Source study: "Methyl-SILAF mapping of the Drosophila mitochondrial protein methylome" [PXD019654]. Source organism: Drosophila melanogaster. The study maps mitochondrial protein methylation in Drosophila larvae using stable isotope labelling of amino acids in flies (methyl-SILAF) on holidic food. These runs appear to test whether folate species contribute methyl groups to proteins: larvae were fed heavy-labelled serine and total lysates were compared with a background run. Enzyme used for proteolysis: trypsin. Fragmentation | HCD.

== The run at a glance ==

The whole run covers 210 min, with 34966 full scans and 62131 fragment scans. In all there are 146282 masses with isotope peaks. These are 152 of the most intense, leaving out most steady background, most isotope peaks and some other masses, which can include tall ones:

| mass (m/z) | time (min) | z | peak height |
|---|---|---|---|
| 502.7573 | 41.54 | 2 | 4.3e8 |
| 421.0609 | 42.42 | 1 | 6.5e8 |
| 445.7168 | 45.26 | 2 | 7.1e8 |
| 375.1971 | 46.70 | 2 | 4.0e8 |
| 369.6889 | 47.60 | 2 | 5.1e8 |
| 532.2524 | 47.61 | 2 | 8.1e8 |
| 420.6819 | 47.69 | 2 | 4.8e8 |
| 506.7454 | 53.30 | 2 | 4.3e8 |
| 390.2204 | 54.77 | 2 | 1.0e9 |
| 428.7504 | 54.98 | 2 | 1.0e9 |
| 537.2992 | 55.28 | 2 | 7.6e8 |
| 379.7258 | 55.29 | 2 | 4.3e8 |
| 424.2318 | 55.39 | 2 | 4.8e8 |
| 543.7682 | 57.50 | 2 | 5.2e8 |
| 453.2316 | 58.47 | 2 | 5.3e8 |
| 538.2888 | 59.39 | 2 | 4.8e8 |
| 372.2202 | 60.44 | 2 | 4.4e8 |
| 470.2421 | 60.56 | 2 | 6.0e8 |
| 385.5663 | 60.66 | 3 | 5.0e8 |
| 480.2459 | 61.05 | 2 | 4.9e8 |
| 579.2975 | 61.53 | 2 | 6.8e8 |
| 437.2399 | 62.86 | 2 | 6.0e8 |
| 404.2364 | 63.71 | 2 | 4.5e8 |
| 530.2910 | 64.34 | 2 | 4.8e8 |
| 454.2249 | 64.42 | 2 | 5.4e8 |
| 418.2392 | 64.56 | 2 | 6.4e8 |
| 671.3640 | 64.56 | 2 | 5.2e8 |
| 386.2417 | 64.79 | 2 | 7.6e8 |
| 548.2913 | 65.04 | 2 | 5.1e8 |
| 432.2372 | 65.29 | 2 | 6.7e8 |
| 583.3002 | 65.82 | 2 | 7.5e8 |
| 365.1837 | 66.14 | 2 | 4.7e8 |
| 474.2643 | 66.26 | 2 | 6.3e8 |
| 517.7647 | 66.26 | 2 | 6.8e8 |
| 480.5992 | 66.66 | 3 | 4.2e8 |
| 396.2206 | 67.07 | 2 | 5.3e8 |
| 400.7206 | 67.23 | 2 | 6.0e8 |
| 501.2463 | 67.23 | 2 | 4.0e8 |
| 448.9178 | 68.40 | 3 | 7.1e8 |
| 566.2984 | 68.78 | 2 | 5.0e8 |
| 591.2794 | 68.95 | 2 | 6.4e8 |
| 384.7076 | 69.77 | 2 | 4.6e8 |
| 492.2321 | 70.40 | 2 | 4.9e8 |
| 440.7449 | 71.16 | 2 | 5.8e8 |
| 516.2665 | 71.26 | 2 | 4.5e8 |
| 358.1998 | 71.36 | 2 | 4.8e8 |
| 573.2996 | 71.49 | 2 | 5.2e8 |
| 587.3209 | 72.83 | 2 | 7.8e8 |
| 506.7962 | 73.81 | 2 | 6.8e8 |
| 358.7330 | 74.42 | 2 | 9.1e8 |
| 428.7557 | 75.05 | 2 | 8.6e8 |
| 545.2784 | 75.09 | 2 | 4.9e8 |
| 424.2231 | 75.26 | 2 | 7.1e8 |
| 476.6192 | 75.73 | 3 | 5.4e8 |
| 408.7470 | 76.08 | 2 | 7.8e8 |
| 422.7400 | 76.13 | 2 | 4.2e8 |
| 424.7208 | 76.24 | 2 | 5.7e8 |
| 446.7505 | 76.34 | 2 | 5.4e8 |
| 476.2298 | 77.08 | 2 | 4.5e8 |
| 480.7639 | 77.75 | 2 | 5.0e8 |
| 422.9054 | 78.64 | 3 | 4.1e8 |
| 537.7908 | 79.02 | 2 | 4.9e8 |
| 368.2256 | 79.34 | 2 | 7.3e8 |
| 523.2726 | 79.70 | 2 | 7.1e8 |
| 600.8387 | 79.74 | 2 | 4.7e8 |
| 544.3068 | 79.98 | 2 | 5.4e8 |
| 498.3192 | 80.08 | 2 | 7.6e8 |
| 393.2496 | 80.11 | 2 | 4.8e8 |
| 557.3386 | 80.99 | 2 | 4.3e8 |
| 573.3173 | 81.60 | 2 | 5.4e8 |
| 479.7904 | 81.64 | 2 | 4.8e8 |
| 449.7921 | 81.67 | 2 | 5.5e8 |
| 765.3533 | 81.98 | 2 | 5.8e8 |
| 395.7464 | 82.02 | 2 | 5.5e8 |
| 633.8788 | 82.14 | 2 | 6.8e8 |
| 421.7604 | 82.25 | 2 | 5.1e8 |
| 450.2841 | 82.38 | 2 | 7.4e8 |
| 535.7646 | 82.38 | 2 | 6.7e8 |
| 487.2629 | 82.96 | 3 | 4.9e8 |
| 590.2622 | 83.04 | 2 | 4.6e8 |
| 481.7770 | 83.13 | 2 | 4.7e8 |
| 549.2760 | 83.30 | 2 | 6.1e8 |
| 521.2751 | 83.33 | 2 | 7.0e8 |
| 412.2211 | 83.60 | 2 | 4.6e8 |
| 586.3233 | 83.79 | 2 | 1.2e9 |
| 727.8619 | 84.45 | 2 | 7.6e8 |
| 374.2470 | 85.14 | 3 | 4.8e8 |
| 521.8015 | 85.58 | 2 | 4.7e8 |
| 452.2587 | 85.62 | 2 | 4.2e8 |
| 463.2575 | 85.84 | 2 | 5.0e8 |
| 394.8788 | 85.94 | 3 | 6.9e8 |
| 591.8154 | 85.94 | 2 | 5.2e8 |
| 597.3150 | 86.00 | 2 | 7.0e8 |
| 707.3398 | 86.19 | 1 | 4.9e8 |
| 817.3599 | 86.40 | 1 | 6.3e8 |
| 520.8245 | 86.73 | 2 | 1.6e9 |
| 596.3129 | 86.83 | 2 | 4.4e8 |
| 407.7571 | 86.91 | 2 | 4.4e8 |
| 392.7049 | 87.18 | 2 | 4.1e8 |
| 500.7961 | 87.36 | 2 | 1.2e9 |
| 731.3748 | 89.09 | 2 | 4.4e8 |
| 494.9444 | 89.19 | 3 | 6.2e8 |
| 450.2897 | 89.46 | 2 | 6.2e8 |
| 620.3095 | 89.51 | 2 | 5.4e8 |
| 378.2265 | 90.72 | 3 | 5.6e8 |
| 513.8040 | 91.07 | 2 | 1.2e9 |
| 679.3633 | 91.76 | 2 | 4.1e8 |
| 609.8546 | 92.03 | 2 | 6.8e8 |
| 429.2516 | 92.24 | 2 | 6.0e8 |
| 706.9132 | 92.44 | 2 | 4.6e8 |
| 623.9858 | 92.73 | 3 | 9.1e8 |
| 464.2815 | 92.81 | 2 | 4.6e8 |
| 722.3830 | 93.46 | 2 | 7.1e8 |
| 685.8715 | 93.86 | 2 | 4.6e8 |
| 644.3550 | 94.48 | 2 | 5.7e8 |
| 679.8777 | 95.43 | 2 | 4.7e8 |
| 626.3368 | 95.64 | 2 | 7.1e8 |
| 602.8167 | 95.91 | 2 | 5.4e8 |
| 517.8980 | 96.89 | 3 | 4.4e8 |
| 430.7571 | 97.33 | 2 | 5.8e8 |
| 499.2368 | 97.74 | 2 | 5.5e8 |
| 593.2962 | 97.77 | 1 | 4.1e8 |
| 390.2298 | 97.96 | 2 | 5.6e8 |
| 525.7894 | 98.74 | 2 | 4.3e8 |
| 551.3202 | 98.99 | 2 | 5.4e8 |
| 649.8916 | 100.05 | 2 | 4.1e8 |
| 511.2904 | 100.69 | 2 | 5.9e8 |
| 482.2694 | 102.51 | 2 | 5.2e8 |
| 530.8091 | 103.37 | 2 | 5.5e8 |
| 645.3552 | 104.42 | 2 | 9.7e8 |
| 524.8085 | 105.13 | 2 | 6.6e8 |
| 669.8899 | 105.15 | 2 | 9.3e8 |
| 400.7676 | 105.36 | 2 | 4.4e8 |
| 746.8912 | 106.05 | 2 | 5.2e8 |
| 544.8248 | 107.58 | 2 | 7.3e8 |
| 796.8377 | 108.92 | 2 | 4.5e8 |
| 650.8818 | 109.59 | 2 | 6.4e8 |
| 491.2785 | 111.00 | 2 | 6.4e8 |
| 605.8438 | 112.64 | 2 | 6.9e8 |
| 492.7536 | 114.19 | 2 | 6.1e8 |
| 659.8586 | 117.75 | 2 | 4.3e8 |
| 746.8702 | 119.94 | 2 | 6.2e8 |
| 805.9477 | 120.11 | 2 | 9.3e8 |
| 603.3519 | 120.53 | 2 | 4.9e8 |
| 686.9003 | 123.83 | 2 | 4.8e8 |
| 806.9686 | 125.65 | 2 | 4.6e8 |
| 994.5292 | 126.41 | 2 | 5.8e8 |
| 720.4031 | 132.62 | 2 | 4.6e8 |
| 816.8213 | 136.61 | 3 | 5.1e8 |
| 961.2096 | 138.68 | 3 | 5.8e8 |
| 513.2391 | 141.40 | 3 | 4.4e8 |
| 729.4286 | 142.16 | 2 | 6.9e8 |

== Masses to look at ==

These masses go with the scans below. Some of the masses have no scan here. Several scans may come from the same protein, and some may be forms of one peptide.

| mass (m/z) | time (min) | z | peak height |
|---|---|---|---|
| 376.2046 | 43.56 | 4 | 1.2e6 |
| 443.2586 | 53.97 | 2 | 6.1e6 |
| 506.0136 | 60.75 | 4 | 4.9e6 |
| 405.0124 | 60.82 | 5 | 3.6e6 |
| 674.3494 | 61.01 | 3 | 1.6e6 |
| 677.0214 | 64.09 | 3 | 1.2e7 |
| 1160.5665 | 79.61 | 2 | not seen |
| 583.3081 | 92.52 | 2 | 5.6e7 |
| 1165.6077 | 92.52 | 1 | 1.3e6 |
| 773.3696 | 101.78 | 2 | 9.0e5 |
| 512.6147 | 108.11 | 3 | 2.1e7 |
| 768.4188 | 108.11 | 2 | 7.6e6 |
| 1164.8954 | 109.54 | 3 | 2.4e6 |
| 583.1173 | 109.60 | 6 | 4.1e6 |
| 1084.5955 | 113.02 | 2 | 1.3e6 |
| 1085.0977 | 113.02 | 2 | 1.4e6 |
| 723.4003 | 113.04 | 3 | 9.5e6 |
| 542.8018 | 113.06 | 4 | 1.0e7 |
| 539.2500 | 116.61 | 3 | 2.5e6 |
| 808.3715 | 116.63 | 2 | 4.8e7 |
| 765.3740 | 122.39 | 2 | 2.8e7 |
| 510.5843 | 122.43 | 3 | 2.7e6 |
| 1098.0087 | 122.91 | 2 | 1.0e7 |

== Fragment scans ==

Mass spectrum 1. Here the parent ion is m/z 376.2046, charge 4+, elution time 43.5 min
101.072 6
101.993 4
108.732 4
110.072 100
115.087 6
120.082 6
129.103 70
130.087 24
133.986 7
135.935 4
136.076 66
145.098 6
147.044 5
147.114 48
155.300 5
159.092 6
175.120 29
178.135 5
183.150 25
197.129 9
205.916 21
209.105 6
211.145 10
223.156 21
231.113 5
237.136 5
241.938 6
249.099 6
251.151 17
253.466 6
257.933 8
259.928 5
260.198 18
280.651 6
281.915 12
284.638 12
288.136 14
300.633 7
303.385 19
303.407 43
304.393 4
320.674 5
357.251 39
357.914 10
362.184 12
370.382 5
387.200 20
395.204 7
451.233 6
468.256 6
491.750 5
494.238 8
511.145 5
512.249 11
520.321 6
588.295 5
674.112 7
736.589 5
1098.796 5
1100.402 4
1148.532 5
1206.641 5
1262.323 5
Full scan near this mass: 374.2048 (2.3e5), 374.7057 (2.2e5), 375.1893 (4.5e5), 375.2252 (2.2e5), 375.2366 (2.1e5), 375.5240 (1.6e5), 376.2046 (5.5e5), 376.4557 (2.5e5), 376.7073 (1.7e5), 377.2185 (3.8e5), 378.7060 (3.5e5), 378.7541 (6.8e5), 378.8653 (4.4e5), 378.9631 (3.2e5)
Fragment annotation:
110.072 imm H
129.103 y1-H2O
130.087 y1-NH3
136.076 imm Y
147.114 y1
183.150 int PL-CO
209.105 int AH
211.145 int PL
223.156 a2
251.151 b2
260.198 y2
320.674 y5-NH3++
357.251 y3
362.184 b3-H2O
395.204 int HKE
451.233 b4
491.750 b8++
520.321 y4
588.295 b5
First choice: HIEAHKEHYPLK, secure, 99%
From: 2-oxoisovalerate dehydrogenase subunit alpha (Bckdha, Q9VHB8)

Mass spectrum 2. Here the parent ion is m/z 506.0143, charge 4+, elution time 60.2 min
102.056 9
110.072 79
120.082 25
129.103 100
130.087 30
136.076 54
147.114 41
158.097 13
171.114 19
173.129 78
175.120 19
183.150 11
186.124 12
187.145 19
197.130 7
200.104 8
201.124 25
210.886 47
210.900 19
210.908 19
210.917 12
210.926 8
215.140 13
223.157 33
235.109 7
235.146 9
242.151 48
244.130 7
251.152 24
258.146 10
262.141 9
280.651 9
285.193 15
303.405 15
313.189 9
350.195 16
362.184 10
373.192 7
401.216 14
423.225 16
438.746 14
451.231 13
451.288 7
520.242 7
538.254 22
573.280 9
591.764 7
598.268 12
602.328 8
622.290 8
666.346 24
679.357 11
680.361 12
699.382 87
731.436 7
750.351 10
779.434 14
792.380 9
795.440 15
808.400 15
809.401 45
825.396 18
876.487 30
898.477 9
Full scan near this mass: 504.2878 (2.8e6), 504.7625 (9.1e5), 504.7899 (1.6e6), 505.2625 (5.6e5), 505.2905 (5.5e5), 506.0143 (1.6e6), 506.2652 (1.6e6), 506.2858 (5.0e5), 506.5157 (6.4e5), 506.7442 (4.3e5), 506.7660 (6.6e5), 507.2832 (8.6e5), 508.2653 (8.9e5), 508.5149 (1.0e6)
Relative to scan 1, this peptide measures about 519.24 Da heavier. The peaks in common include scan 1's b2, b4 and y1. Shifted by that mass: that scan's y2 to 779.434 (y6 here), y3 to 876.487 (y7 here).
Fragment annotation:
102.056 imm E
110.072 imm H
120.082 imm F
129.103 y1-H2O
130.087 y1-NH3
136.076 imm Y
147.114 y1
223.157 a2
251.152 b2
258.146 y2-H2O
362.184 b3-H2O
423.225 y3
438.746 y7++
451.231 b4
520.242 y4-H2O
538.254 y4
573.280 b9++
666.346 y5
779.434 y6
876.487 y7
First choice: HIEAHKEHYPLKDFEK, secure, 99%
From: 2-oxoisovalerate dehydrogenase subunit alpha (Bckdha, Q9VHB8)

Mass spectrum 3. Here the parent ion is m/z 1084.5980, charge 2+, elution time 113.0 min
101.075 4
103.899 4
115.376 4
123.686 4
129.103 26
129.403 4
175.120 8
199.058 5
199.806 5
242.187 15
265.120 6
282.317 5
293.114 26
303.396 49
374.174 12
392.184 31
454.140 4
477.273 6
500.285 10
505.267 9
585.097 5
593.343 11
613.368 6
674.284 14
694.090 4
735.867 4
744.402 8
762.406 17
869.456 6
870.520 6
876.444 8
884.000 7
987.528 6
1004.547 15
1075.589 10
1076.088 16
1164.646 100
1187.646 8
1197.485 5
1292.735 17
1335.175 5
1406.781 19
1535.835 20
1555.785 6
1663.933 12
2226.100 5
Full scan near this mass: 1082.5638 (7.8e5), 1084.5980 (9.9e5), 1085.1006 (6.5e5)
Fragment annotation:
175.120 y1
242.187 int LK
265.120 a2
293.114 b2
374.174 b3-H2O
392.184 b3
477.273 a4
500.285 int KENK
505.267 b4
593.343 y5
744.402 b6-H2O
762.406 b6
869.456 y7
876.444 b7
987.528 b8-NH3
1004.547 b8
1075.589 precursor-H2O++
1076.088 precursor-NH3++
1164.646 y10
1292.735 y11
1406.781 y12
1535.835 y13
1663.933 y14
First choice: EYVLKENKPVVFEALAYR, secure, 99%
From: 2-oxoisovalerate dehydrogenase subunit alpha (Bckdha, Q9VHB8)

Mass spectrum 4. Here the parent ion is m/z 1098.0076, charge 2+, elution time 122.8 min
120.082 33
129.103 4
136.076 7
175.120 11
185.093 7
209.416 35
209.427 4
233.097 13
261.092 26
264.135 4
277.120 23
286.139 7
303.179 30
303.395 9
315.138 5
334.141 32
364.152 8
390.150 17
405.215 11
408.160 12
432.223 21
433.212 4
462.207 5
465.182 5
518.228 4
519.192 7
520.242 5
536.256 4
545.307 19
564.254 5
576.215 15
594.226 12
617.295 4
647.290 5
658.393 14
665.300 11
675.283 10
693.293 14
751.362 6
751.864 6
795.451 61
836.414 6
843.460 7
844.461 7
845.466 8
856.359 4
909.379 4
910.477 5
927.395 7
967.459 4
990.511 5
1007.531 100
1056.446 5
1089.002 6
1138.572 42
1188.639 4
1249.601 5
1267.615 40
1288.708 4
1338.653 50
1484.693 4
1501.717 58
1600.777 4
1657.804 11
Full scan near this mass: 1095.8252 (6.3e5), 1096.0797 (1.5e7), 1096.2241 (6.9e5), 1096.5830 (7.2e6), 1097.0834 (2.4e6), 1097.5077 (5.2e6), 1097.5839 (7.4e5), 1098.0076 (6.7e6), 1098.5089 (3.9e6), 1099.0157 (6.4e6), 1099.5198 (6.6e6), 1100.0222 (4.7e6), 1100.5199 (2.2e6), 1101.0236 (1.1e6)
Fragment annotation:
120.082 imm F
136.076 imm Y
175.120 y1
233.097 a2
261.092 b2
277.120 int FE
286.139 int EGV
303.179 y2
334.141 int FEG
364.152 int YAE
390.150 b3-H2O
408.160 b3
432.223 y3
433.212 int FEGV
465.182 int MFEG
519.192 b4-H2O
545.307 y4
576.215 b5-H2O
594.226 b5
658.393 y5
665.300 a6
675.283 b6-H2O
693.293 b6
751.362 y12++
751.864 y12++ isotope
795.451 y6
856.359 b7
909.379 b8-H2O
910.477 y7
927.395 b8
967.459 y16++
990.511 y8-NH3
1007.531 y8
1056.446 b9
1089.002 precursor-NH3++
1138.572 y9
1249.601 y10-H2O
1267.615 y10
1338.653 y11
1484.693 y12-NH3
1501.717 y12
1600.777 y13
1657.804 y14
First choice: EMFEGVYAEMPDHLIEQR isolated at M+1, secure, 99%
From: 2-oxoisovalerate dehydrogenase subunit alpha (Bckdha, Q9VHB8)

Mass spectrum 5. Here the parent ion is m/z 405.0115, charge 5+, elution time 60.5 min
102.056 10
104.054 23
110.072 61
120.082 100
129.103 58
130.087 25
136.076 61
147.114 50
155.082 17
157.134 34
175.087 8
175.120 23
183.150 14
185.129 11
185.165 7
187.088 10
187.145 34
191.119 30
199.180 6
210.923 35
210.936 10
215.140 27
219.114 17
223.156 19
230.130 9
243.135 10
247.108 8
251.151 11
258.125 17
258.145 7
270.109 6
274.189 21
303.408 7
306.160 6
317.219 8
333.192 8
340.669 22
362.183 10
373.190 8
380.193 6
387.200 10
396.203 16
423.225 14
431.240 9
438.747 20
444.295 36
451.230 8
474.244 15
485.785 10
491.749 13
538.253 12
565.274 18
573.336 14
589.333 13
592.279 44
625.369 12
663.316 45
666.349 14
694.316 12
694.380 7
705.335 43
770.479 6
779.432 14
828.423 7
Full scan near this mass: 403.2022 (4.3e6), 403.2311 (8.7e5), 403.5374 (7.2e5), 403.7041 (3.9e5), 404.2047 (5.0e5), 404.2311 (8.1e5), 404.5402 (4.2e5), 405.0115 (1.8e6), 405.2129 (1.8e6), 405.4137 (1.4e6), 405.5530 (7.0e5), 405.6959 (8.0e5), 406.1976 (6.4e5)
Same neutral mass as scan 2, in a different charge state and at about the same time. Shared peaks include that scan's b2, b4, y1, y3, y4, y5, y6 and y7++.
Fragment annotation:
102.056 imm E
110.072 imm H
120.082 imm F
129.103 y1-H2O
130.087 y1-NH3
136.076 imm Y
147.114 y1
223.156 a2
251.151 b2
258.145 y2-H2O
362.183 b3-H2O
380.193 b3
423.225 y3
438.747 y7++
451.230 b4
491.749 b8++
538.253 y4
666.349 y5
779.432 y6
First choice: HIEAHKEHYPLKDFEK, secure, 99%
From: 2-oxoisovalerate dehydrogenase subunit alpha (Bckdha, Q9VHB8)

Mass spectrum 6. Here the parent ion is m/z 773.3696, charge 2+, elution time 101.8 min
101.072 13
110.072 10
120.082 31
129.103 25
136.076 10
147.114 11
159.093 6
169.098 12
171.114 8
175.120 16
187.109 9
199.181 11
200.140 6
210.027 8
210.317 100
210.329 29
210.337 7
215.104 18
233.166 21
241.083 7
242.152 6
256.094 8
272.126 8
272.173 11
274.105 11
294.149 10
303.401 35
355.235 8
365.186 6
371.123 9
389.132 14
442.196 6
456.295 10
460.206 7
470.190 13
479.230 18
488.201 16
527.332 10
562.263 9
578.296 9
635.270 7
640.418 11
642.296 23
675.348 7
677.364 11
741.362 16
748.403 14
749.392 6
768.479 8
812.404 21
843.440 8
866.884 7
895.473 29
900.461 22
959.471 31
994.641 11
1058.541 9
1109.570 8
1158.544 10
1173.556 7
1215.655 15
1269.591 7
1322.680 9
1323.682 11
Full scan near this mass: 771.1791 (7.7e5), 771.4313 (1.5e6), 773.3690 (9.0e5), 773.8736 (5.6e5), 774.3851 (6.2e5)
Fragment annotation:
120.082 imm F
129.103 y1-H2O
136.076 imm Y
147.114 y1
187.109 a2
215.104 b2
256.094 int DGT-H2O
272.126 b3
274.105 int DGT
294.149 y2
365.186 y3
389.132 int DGTD
460.206 a5
470.190 b5-H2O
479.230 y4
488.201 b5
578.296 y5-CH4SO
642.296 y5
677.364 y6-CH4SO
741.362 y6
748.403 y7-CH4SO
812.404 y7
895.473 y8-CH4SO
959.471 y8
1058.541 y9
1109.570 y10-CH4SO
1173.556 y10
First choice: VDGTDVFAVYNAM(+15.99)K, secure, 99%
From: 2-oxoisovalerate dehydrogenase subunit alpha (Bckdha, Q9VHB8)
Probable second peptide in the scan: FIQEEGPALDWNK, charge 2, m/z 773.88; its peaks: y4 562.263, y5 675.348, y7 843.440, y8 900.461, y10 1158.544

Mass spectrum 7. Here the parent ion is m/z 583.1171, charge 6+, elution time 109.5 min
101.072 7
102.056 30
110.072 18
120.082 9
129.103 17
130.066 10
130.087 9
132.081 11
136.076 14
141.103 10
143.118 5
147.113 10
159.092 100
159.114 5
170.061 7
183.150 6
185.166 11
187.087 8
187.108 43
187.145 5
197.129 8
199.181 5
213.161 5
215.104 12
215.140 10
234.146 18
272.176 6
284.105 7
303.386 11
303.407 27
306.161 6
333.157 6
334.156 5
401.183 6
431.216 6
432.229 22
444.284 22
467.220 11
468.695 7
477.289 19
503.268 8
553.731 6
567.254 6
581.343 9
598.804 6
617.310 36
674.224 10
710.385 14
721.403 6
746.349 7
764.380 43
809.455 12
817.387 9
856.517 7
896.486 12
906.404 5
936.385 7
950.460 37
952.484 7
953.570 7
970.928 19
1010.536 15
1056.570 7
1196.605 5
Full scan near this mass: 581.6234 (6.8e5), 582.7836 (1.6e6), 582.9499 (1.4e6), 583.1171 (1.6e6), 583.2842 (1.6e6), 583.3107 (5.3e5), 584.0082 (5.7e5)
Fragment annotation:
102.056 imm E
110.072 imm H
129.103 a2
130.087 y1-NH3
136.076 imm Y
147.113 y1
159.092 imm W
234.146 y2
431.216 b4
444.284 y4
468.695 b9++
553.731 b11-H2O++
581.343 y5
598.804 y10++
710.385 y6
809.455 y7
896.486 y8
906.404 b17++
936.385 b9
970.928 b18++
1010.536 y9
1196.605 y10
First choice: VGHHSTSDDSTAYRPAEEIEIWNSVEHPISK isolated at M+2, probable, 90%
From: 2-oxoisovalerate dehydrogenase subunit alpha (Bckdha, Q9VHB8)

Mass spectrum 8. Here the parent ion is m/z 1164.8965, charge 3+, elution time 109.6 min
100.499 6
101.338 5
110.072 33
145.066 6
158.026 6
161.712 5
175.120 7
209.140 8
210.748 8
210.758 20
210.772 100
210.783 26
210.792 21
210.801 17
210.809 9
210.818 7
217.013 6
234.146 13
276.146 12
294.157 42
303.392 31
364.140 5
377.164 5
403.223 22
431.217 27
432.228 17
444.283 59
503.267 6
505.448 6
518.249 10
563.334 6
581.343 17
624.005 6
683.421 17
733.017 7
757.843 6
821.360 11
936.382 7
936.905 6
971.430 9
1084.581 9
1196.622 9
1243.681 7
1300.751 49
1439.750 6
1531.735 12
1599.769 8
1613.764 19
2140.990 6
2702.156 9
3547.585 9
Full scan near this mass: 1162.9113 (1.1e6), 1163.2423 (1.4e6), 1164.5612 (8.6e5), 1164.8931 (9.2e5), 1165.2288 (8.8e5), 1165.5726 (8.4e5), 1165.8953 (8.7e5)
Fragment annotation:
110.072 imm H
234.146 y2
276.146 b3-H2O
294.157 b3
403.223 a4
431.217 b4
444.283 y4
518.249 b5
563.334 y5-H2O
581.343 y5
757.843 b14++
821.360 b8
936.382 b9
1196.622 y10
1599.769 y28++
First choice: VGHHSTSDDSTAYRPAEEIEIWNSVEHPISK isolated at M+1, probable, 90%
From: 2-oxoisovalerate dehydrogenase subunit alpha (Bckdha, Q9VHB8)

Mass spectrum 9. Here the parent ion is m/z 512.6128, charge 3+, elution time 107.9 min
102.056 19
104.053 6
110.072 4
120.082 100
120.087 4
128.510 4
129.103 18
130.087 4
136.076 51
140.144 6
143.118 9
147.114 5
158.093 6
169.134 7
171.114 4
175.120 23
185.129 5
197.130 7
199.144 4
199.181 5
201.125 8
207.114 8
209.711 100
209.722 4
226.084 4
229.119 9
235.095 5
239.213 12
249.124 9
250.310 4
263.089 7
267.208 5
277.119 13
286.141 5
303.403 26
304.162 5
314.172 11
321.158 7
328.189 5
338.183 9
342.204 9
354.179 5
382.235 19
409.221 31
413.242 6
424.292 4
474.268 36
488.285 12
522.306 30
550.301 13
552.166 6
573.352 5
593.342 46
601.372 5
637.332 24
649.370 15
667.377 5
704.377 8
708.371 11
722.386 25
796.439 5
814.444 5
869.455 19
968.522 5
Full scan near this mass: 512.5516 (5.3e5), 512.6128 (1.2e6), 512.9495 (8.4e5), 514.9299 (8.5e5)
Relative to scan 3, this peptide measures about 632.36 Da lighter. Recurring here: scan 3's y1, y5 and y7.
Fragment annotation:
102.056 a1
120.082 imm F
136.076 imm Y
158.093 y1-NH3
169.134 int PV-CO
175.120 y1
185.129 int AL
197.130 int PV
199.144 int VV
226.084 b2-H2O
249.124 int FE-CO
277.119 int FE
314.172 int EAL
321.158 y2-NH3
338.183 y2
354.179 b3-H2O
409.221 y3
424.292 int KPVV
522.306 y4
550.301 b5-H2O
593.342 y5
649.370 b6-H2O
667.377 b6
704.377 y6-H2O
722.386 y6
796.439 b7-H2O
814.444 b7
869.455 y7
968.522 y8
First choice: ENKPVVFEALAYR, secure, 99%
From: 2-oxoisovalerate dehydrogenase subunit alpha (Bckdha, Q9VHB8)
Probable second peptide in the scan: MMEC(+57.02)FEAYGLER, charge 3, m/z 512.55; its peaks: b2 263.089, y2 304.162, y4 474.268, b4 552.166, y5 637.332, y6 708.371

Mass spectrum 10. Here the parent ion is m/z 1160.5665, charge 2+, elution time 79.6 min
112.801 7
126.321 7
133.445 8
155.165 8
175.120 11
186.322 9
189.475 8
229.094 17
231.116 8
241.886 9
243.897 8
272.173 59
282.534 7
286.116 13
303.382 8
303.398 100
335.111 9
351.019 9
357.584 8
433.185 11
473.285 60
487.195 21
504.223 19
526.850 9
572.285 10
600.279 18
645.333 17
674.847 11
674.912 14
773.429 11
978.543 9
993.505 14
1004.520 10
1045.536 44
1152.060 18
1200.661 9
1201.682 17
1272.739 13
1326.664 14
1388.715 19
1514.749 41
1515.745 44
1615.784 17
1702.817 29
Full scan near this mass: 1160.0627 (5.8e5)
Fragment annotation:
175.120 y1
229.094 b2
286.116 b3
433.185 b4
473.285 y5
487.195 b5-NH3
504.223 b5
600.279 b6-NH3
645.333 y7
773.429 y8
1514.749 y14
1515.745 y14 isotope
1615.784 y15
1702.817 y16
First choice: NNGFAISTPSHEQYKGDGIAGR isolated at M+1, secure, 99%
From: 2-oxoisovalerate dehydrogenase subunit alpha (Bckdha, Q9VHB8)

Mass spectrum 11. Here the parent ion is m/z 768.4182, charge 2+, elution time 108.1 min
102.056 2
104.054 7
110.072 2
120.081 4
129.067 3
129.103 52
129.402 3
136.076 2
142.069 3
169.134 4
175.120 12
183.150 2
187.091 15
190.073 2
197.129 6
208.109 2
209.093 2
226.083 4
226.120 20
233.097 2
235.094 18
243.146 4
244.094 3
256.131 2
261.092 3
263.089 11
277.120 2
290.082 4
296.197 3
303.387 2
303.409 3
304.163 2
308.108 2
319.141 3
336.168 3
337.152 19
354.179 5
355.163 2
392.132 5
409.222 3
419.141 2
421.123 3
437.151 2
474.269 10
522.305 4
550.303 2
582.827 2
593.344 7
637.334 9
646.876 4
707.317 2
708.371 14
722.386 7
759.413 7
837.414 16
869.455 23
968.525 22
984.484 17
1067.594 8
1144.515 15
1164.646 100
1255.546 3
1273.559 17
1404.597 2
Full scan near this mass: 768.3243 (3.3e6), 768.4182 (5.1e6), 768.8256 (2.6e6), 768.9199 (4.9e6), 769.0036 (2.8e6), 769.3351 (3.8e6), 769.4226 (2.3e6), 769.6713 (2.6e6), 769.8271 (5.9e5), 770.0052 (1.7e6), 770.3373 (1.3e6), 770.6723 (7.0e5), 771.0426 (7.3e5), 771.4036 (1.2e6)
The same neutral mass as scan 9, in a different charge state and at about the same time. Shared peaks include scan 9's y1, y3, y4, y5, y6, y7 and y8.
Fragment annotation:
102.056 a1
120.081 imm F
136.076 imm Y
169.134 int PV-CO
175.120 y1
197.129 int PV
226.083 b2-H2O
243.146 int NK
244.094 b2
277.120 int FE
296.197 int PVV
354.179 b3-H2O
355.163 b3-NH3
409.222 y3
522.305 y4
550.303 b5-H2O
582.827 y10++
593.344 y5
646.876 y11++
722.386 y6
759.413 precursor-H2O++
869.455 y7
968.525 y8
1067.594 y9
1164.646 y10
First choice: ENKPVVFEALAYR, secure, 99%
From: 2-oxoisovalerate dehydrogenase subunit alpha (Bckdha, Q9VHB8)
Probable second peptide in the scan: MMEC(+57.02)FEAYGLER, charge 2, m/z 768.32; its peaks: b2 263.089, y2 304.163, b3 392.132, y4 474.269, y5 637.334, y6 708.371, y7 837.414, y8 984.484, y9 1144.515, y10 1273.559, y11 1404.597

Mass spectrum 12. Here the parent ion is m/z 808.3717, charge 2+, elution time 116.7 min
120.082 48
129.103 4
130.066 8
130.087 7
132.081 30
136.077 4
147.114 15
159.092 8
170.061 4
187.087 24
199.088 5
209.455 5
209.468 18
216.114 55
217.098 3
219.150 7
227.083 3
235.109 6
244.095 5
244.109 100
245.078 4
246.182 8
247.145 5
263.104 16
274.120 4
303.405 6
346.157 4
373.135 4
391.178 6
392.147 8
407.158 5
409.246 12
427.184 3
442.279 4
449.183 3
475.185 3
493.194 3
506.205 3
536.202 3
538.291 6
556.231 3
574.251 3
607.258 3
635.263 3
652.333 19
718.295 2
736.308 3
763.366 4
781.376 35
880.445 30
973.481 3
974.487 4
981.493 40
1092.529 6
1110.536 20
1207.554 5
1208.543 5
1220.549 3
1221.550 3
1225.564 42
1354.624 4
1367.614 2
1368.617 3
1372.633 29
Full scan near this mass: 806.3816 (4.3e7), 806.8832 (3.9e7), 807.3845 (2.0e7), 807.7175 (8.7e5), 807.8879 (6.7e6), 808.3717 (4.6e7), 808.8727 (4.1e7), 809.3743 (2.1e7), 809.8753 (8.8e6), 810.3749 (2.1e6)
Fragment annotation:
120.082 imm F
129.103 y1-H2O
130.087 y1-NH3
136.077 imm Y
147.114 y1
159.092 imm W
216.114 a2
235.109 int FD-CO
244.095 int EN
244.109 b2
245.078 int DE
246.182 y2
263.104 int FD
373.135 int ENE
391.178 b3
392.147 int FDE
407.158 int NEY
409.246 y3
449.183 int WFD
493.194 int FDET
506.205 b4
536.202 int ENEY
538.291 y4
652.333 y5
763.366 y6-H2O
781.376 y6
880.445 y7
981.493 y8
1092.529 y9-H2O
1110.536 y9
1207.554 y10-H2O
1208.543 y10-NH3
1225.564 y10
1354.624 y11-H2O
1372.633 y11
First choice: GWFDETVENEYVK, secure, 99%
From: 2-oxoisovalerate dehydrogenase subunit alpha (Bckdha, Q9VHB8)

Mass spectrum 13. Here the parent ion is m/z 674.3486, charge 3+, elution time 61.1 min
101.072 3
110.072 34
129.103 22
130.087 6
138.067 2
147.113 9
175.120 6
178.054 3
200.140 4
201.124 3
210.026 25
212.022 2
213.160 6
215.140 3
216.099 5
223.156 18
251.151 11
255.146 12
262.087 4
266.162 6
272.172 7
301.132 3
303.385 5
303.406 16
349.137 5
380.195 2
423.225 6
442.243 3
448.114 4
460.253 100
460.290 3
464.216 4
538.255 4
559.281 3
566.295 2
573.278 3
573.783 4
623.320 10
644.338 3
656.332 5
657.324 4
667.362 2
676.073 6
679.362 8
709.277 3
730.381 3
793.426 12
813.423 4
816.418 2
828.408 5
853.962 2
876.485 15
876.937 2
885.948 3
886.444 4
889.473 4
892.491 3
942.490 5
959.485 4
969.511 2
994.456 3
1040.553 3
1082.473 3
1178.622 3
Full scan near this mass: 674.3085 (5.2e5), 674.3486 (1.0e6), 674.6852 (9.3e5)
Same neutral mass as scan 5, in a different charge state. The peaks in common include that scan's b2, b3, y1, y3 and y4.
Fragment annotation:
110.072 imm H
129.103 y1-H2O
130.087 y1-NH3
147.113 y1
223.156 a2
251.151 b2
380.195 b3
423.225 y3
538.255 y4
573.278 b9++
573.783 b9++ isotope
730.381 int PLKDFE
828.408 b7-NH3
876.485 y7
876.937 y14-H2O++
885.948 y14++
886.444 y14++ isotope
942.490 y15++
First choice: HIEAHKEHYPLKDFEK, probable, 90%
From: 2-oxoisovalerate dehydrogenase subunit alpha (Bckdha, Q9VHB8)

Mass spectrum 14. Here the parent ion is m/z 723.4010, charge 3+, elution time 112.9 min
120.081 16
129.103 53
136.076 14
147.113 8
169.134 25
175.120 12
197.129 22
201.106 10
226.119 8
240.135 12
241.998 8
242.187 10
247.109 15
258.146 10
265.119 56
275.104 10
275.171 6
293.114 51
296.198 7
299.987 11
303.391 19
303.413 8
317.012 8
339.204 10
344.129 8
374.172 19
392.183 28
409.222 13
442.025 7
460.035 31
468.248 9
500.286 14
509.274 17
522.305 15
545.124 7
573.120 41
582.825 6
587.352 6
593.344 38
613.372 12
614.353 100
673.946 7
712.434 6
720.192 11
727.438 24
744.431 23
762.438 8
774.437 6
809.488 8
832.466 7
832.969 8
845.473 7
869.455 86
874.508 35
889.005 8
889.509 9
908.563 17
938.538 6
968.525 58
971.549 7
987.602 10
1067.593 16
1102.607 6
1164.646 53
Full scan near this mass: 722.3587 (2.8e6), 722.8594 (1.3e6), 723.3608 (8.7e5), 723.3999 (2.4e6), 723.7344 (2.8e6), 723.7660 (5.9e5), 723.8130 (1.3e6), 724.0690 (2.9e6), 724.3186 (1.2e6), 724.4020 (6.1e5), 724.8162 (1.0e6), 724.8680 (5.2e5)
Same neutral mass as scan 3, at another charge and at about the same time. Recurring here: that scan's b2, b3, y1, y5, y7 and y10.
Fragment annotation:
120.081 imm F
136.076 imm Y
169.134 int PV-CO
175.120 y1
197.129 int PV
240.135 int KE-H2O
242.187 int LK
258.146 int KE
265.119 a2
275.104 b2-H2O
293.114 b2
296.198 int PVV
374.172 b3-H2O
392.183 b3
409.222 y3
500.286 int KENK
522.305 y4
582.825 y10++
593.344 y5
832.466 y14++
832.969 y14++ isotope
869.455 y7
889.005 y15++
889.509 y15++ isotope
938.538 y16++
968.525 y8
1067.593 y9
1164.646 y10
First choice: EYVLKENKPVVFEALAYR, secure, 99%
From: 2-oxoisovalerate dehydrogenase subunit alpha (Bckdha, Q9VHB8)

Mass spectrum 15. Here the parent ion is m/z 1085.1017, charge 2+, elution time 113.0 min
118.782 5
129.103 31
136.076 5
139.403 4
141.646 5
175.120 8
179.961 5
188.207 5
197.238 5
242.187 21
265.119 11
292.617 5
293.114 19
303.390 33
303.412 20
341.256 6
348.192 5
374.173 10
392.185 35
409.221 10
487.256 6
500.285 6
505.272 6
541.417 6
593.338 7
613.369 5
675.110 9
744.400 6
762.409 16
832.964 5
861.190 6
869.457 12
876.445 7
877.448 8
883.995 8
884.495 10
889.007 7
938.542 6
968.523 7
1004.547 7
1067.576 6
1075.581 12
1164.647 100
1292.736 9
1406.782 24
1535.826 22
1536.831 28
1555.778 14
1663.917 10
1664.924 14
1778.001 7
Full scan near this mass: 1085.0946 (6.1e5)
Fragment annotation:
136.076 imm Y
175.120 y1
242.187 int LK
265.119 a2
293.114 b2
341.256 int VLK
348.192 int LAY
374.173 b3-H2O
392.185 b3
409.221 y3
487.256 b4-H2O
500.285 int KENK
505.272 b4
593.338 y5
744.400 b6-H2O
762.409 b6
869.457 y7
876.445 b7
877.448 b7 isotope
889.007 y15++
938.542 y16++
968.523 y8
1004.547 b8
1067.576 y9
1075.581 precursor-H2O++
1164.647 y10
1292.736 y11
1406.782 y12
1535.826 y13
1536.831 y13 isotope
1663.917 y14
1664.924 y14 isotope
First choice: EYVLKENKPVVFEALAYR isolated at M+1, secure, 99%
From: 2-oxoisovalerate dehydrogenase subunit alpha (Bckdha, Q9VHB8)

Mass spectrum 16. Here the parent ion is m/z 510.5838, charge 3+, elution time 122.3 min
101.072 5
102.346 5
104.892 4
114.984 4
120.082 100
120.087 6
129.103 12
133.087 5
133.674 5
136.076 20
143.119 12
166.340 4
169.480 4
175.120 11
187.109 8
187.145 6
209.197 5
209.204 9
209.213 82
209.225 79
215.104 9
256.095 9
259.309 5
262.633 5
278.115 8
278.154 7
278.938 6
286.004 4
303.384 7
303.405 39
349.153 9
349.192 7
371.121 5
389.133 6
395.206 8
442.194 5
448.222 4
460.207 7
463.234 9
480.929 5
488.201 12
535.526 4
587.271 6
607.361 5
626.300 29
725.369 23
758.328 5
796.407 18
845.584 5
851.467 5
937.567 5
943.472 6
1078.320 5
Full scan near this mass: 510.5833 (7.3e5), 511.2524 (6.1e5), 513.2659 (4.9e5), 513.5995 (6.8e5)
Against scan 6, this peptide measures about 16.00 Da lighter. Recurring here: scan 6's b2 and b5. Moved by the same mass: that scan's y2 to 278.154, y3 to 349.192, y4 to 463.234, y5 to 626.300, y6 to 725.369.
Fragment annotation:
120.082 imm F
129.103 y1-H2O
136.076 imm Y
187.109 a2
215.104 b2
278.154 y2
349.153 int YNA
349.192 y3
389.133 int DGTD
448.222 int AVYN
460.207 a5
463.234 y4
488.201 b5
587.271 b6
626.300 y5
725.369 y6
796.407 y7
943.472 y8
First choice: VDGTDVFAVYNAMK, secure, 99%
From: 2-oxoisovalerate dehydrogenase subunit alpha (Bckdha, Q9VHB8)

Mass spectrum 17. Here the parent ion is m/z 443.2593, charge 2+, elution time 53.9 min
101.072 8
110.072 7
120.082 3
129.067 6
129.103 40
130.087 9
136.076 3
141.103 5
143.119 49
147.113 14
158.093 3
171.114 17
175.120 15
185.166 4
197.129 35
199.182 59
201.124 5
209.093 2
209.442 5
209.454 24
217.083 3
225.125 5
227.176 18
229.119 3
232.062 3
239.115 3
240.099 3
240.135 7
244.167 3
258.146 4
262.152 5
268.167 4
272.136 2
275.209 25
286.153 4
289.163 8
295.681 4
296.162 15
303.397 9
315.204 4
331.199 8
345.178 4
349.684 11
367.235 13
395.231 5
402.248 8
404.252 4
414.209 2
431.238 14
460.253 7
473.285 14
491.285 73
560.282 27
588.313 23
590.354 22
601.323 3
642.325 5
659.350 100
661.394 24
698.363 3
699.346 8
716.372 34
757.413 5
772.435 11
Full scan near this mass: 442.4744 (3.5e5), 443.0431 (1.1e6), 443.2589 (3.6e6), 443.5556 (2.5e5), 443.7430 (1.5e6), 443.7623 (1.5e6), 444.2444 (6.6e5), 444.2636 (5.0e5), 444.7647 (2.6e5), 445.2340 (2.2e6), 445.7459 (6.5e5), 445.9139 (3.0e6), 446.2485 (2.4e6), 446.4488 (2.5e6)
Fragment annotation:
101.072 imm Q
129.103 y1-H2O
130.087 y1-NH3
147.113 y1
197.129 a2
225.125 b2
240.135 int AVS-H2O
258.146 int AVS
268.167 a3
275.209 y2
295.681 y5++
296.162 b3
331.199 y6++
345.178 int SEK
367.235 a4
395.231 b4
404.252 y3
491.285 y4
590.354 y5
661.394 y6
First choice: (-17.03)-QIAVSEKK, secure, 99%
From: 2-oxoisovalerate dehydrogenase subunit alpha (Bckdha, Q9VHB8)

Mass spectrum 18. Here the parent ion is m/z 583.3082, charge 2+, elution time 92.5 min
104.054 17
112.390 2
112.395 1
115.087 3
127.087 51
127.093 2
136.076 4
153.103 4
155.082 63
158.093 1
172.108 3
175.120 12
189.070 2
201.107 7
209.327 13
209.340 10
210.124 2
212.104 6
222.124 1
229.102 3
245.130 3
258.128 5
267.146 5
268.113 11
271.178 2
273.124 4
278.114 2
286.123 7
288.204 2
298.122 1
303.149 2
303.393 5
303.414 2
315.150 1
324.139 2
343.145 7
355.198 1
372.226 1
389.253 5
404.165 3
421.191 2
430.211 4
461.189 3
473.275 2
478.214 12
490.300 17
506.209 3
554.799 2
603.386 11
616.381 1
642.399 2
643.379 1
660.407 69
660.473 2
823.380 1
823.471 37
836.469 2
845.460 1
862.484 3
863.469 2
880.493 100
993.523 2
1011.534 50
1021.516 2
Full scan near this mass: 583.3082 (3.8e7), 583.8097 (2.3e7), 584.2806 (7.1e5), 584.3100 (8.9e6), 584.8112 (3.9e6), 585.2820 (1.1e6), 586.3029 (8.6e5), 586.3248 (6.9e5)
Fragment annotation:
104.054 imm M
127.087 a2
136.076 imm Y
155.082 b2
158.093 y1-NH3
175.120 y1
189.070 int MG
201.107 int PM-CO
229.102 int PM
258.128 a3
268.113 b3-H2O
271.178 y2-NH3
278.114 int GYG
286.123 b3
288.204 y2
315.150 a4
343.145 b4
372.226 y3-NH3
389.253 y3
473.275 y4-NH3
478.214 a5
490.300 y4
506.209 b5
554.799 y10++
603.386 y5
642.399 y6-H2O
643.379 y6-NH3
660.407 y6
823.471 y7
862.484 y8-H2O
863.469 y8-NH3
880.493 y8
993.523 y9-H2O
1011.534 y9
First choice: GPMGYGITTIR, secure, 99%
From: 2-oxoisovalerate dehydrogenase subunit alpha (Bckdha, Q9VHB8)

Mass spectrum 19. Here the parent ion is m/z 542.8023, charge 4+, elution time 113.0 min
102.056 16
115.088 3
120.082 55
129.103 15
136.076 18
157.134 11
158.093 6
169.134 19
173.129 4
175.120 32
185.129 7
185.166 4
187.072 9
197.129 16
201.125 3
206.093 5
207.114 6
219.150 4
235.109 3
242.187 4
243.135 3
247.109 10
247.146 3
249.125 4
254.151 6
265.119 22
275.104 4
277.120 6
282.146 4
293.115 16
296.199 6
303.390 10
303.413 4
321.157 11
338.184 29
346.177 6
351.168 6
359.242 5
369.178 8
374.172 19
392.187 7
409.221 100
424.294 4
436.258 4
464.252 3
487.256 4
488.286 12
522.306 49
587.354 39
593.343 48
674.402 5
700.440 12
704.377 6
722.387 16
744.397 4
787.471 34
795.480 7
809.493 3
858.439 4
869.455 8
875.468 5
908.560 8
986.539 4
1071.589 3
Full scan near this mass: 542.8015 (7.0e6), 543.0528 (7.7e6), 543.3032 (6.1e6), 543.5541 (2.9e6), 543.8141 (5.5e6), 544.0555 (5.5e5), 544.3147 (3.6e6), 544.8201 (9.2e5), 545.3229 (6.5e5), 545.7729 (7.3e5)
The same neutral mass as scan 14, at another charge and at about the same time. The peaks in common include that scan's b2, b3, y1, y3, y4, y5 and y7.
Fragment annotation:
102.056 a1
120.082 imm F
136.076 imm Y
157.134 int AL-CO
158.093 y1-NH3
169.134 int PV-CO
175.120 y1
185.129 int AL
197.129 int PV
207.114 int AY-CO
219.150 int VF-CO
235.109 int AY
242.187 int LK
247.146 int VF
249.125 int FE-CO
265.119 a2
275.104 b2-H2O
277.120 int FE
293.115 b2
296.199 int PVV
321.157 y2-NH3
338.184 y2
374.172 b3-H2O
392.187 b3
409.221 y3
424.294 int KPVV
487.256 b4-H2O
522.306 y4
593.343 y5
704.377 y6-H2O
722.387 y6
744.397 b6-H2O
858.439 b7-H2O
869.455 y7
986.539 b8-H2O
First choice: EYVLKENKPVVFEALAYR, secure, 99%
From: 2-oxoisovalerate dehydrogenase subunit alpha (Bckdha, Q9VHB8)

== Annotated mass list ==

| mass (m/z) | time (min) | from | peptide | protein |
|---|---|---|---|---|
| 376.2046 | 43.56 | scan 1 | HIEAHKEHYPLK | Bckdha |
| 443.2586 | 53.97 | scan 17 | (-17.03)-QIAVSEKK | Bckdha |
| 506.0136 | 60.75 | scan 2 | HIEAHKEHYPLKDFEK | Bckdha |
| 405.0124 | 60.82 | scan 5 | HIEAHKEHYPLKDFEK | Bckdha |
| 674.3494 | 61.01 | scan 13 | HIEAHKEHYPLKDFEK | Bckdha |
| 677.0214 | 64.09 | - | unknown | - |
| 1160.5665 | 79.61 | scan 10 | NNGFAISTPSHEQYKGDGIAGR isolated at M+1 | Bckdha |
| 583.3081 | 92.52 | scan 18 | GPMGYGITTIR | Bckdha |
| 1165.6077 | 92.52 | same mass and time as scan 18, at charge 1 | GPMGYGITTIR | Bckdha |
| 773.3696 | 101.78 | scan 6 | VDGTDVFAVYNAM(+15.99)K | Bckdha |
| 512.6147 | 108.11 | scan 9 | ENKPVVFEALAYR | Bckdha |
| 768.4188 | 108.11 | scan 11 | ENKPVVFEALAYR | Bckdha |
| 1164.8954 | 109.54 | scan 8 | VGHHSTSDDSTAYRPAEEIEIWNSVEHPISK isolated at M+1 | Bckdha |
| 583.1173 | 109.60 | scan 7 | VGHHSTSDDSTAYRPAEEIEIWNSVEHPISK isolated at M+2 | Bckdha |
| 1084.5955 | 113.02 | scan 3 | EYVLKENKPVVFEALAYR | Bckdha |
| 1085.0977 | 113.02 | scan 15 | EYVLKENKPVVFEALAYR isolated at M+1 | Bckdha |
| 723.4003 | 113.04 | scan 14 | EYVLKENKPVVFEALAYR | Bckdha |
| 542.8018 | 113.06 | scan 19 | EYVLKENKPVVFEALAYR | Bckdha |
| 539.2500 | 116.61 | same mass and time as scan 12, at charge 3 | GWFDETVENEYVK | Bckdha |
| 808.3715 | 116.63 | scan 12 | GWFDETVENEYVK | Bckdha |
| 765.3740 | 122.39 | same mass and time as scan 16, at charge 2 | VDGTDVFAVYNAMK | Bckdha |
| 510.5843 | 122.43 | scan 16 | VDGTDVFAVYNAMK | Bckdha |
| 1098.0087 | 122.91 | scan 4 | EMFEGVYAEMPDHLIEQR isolated at M+1 | Bckdha |

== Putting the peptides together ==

- Scans 1, 2, 3, 4, 5, 6, 7, 8, 9, 10, 11, 12, 13, 14, 15, 16, 17, 18 and 19: 11 peptides of 2-oxoisovalerate dehydrogenase subunit alpha (Bckdha, Q9VHB8). These scans cover residues 259-305, 309-357, 366-378, 387-394, 401-418 and 424-439 of its 439 residues.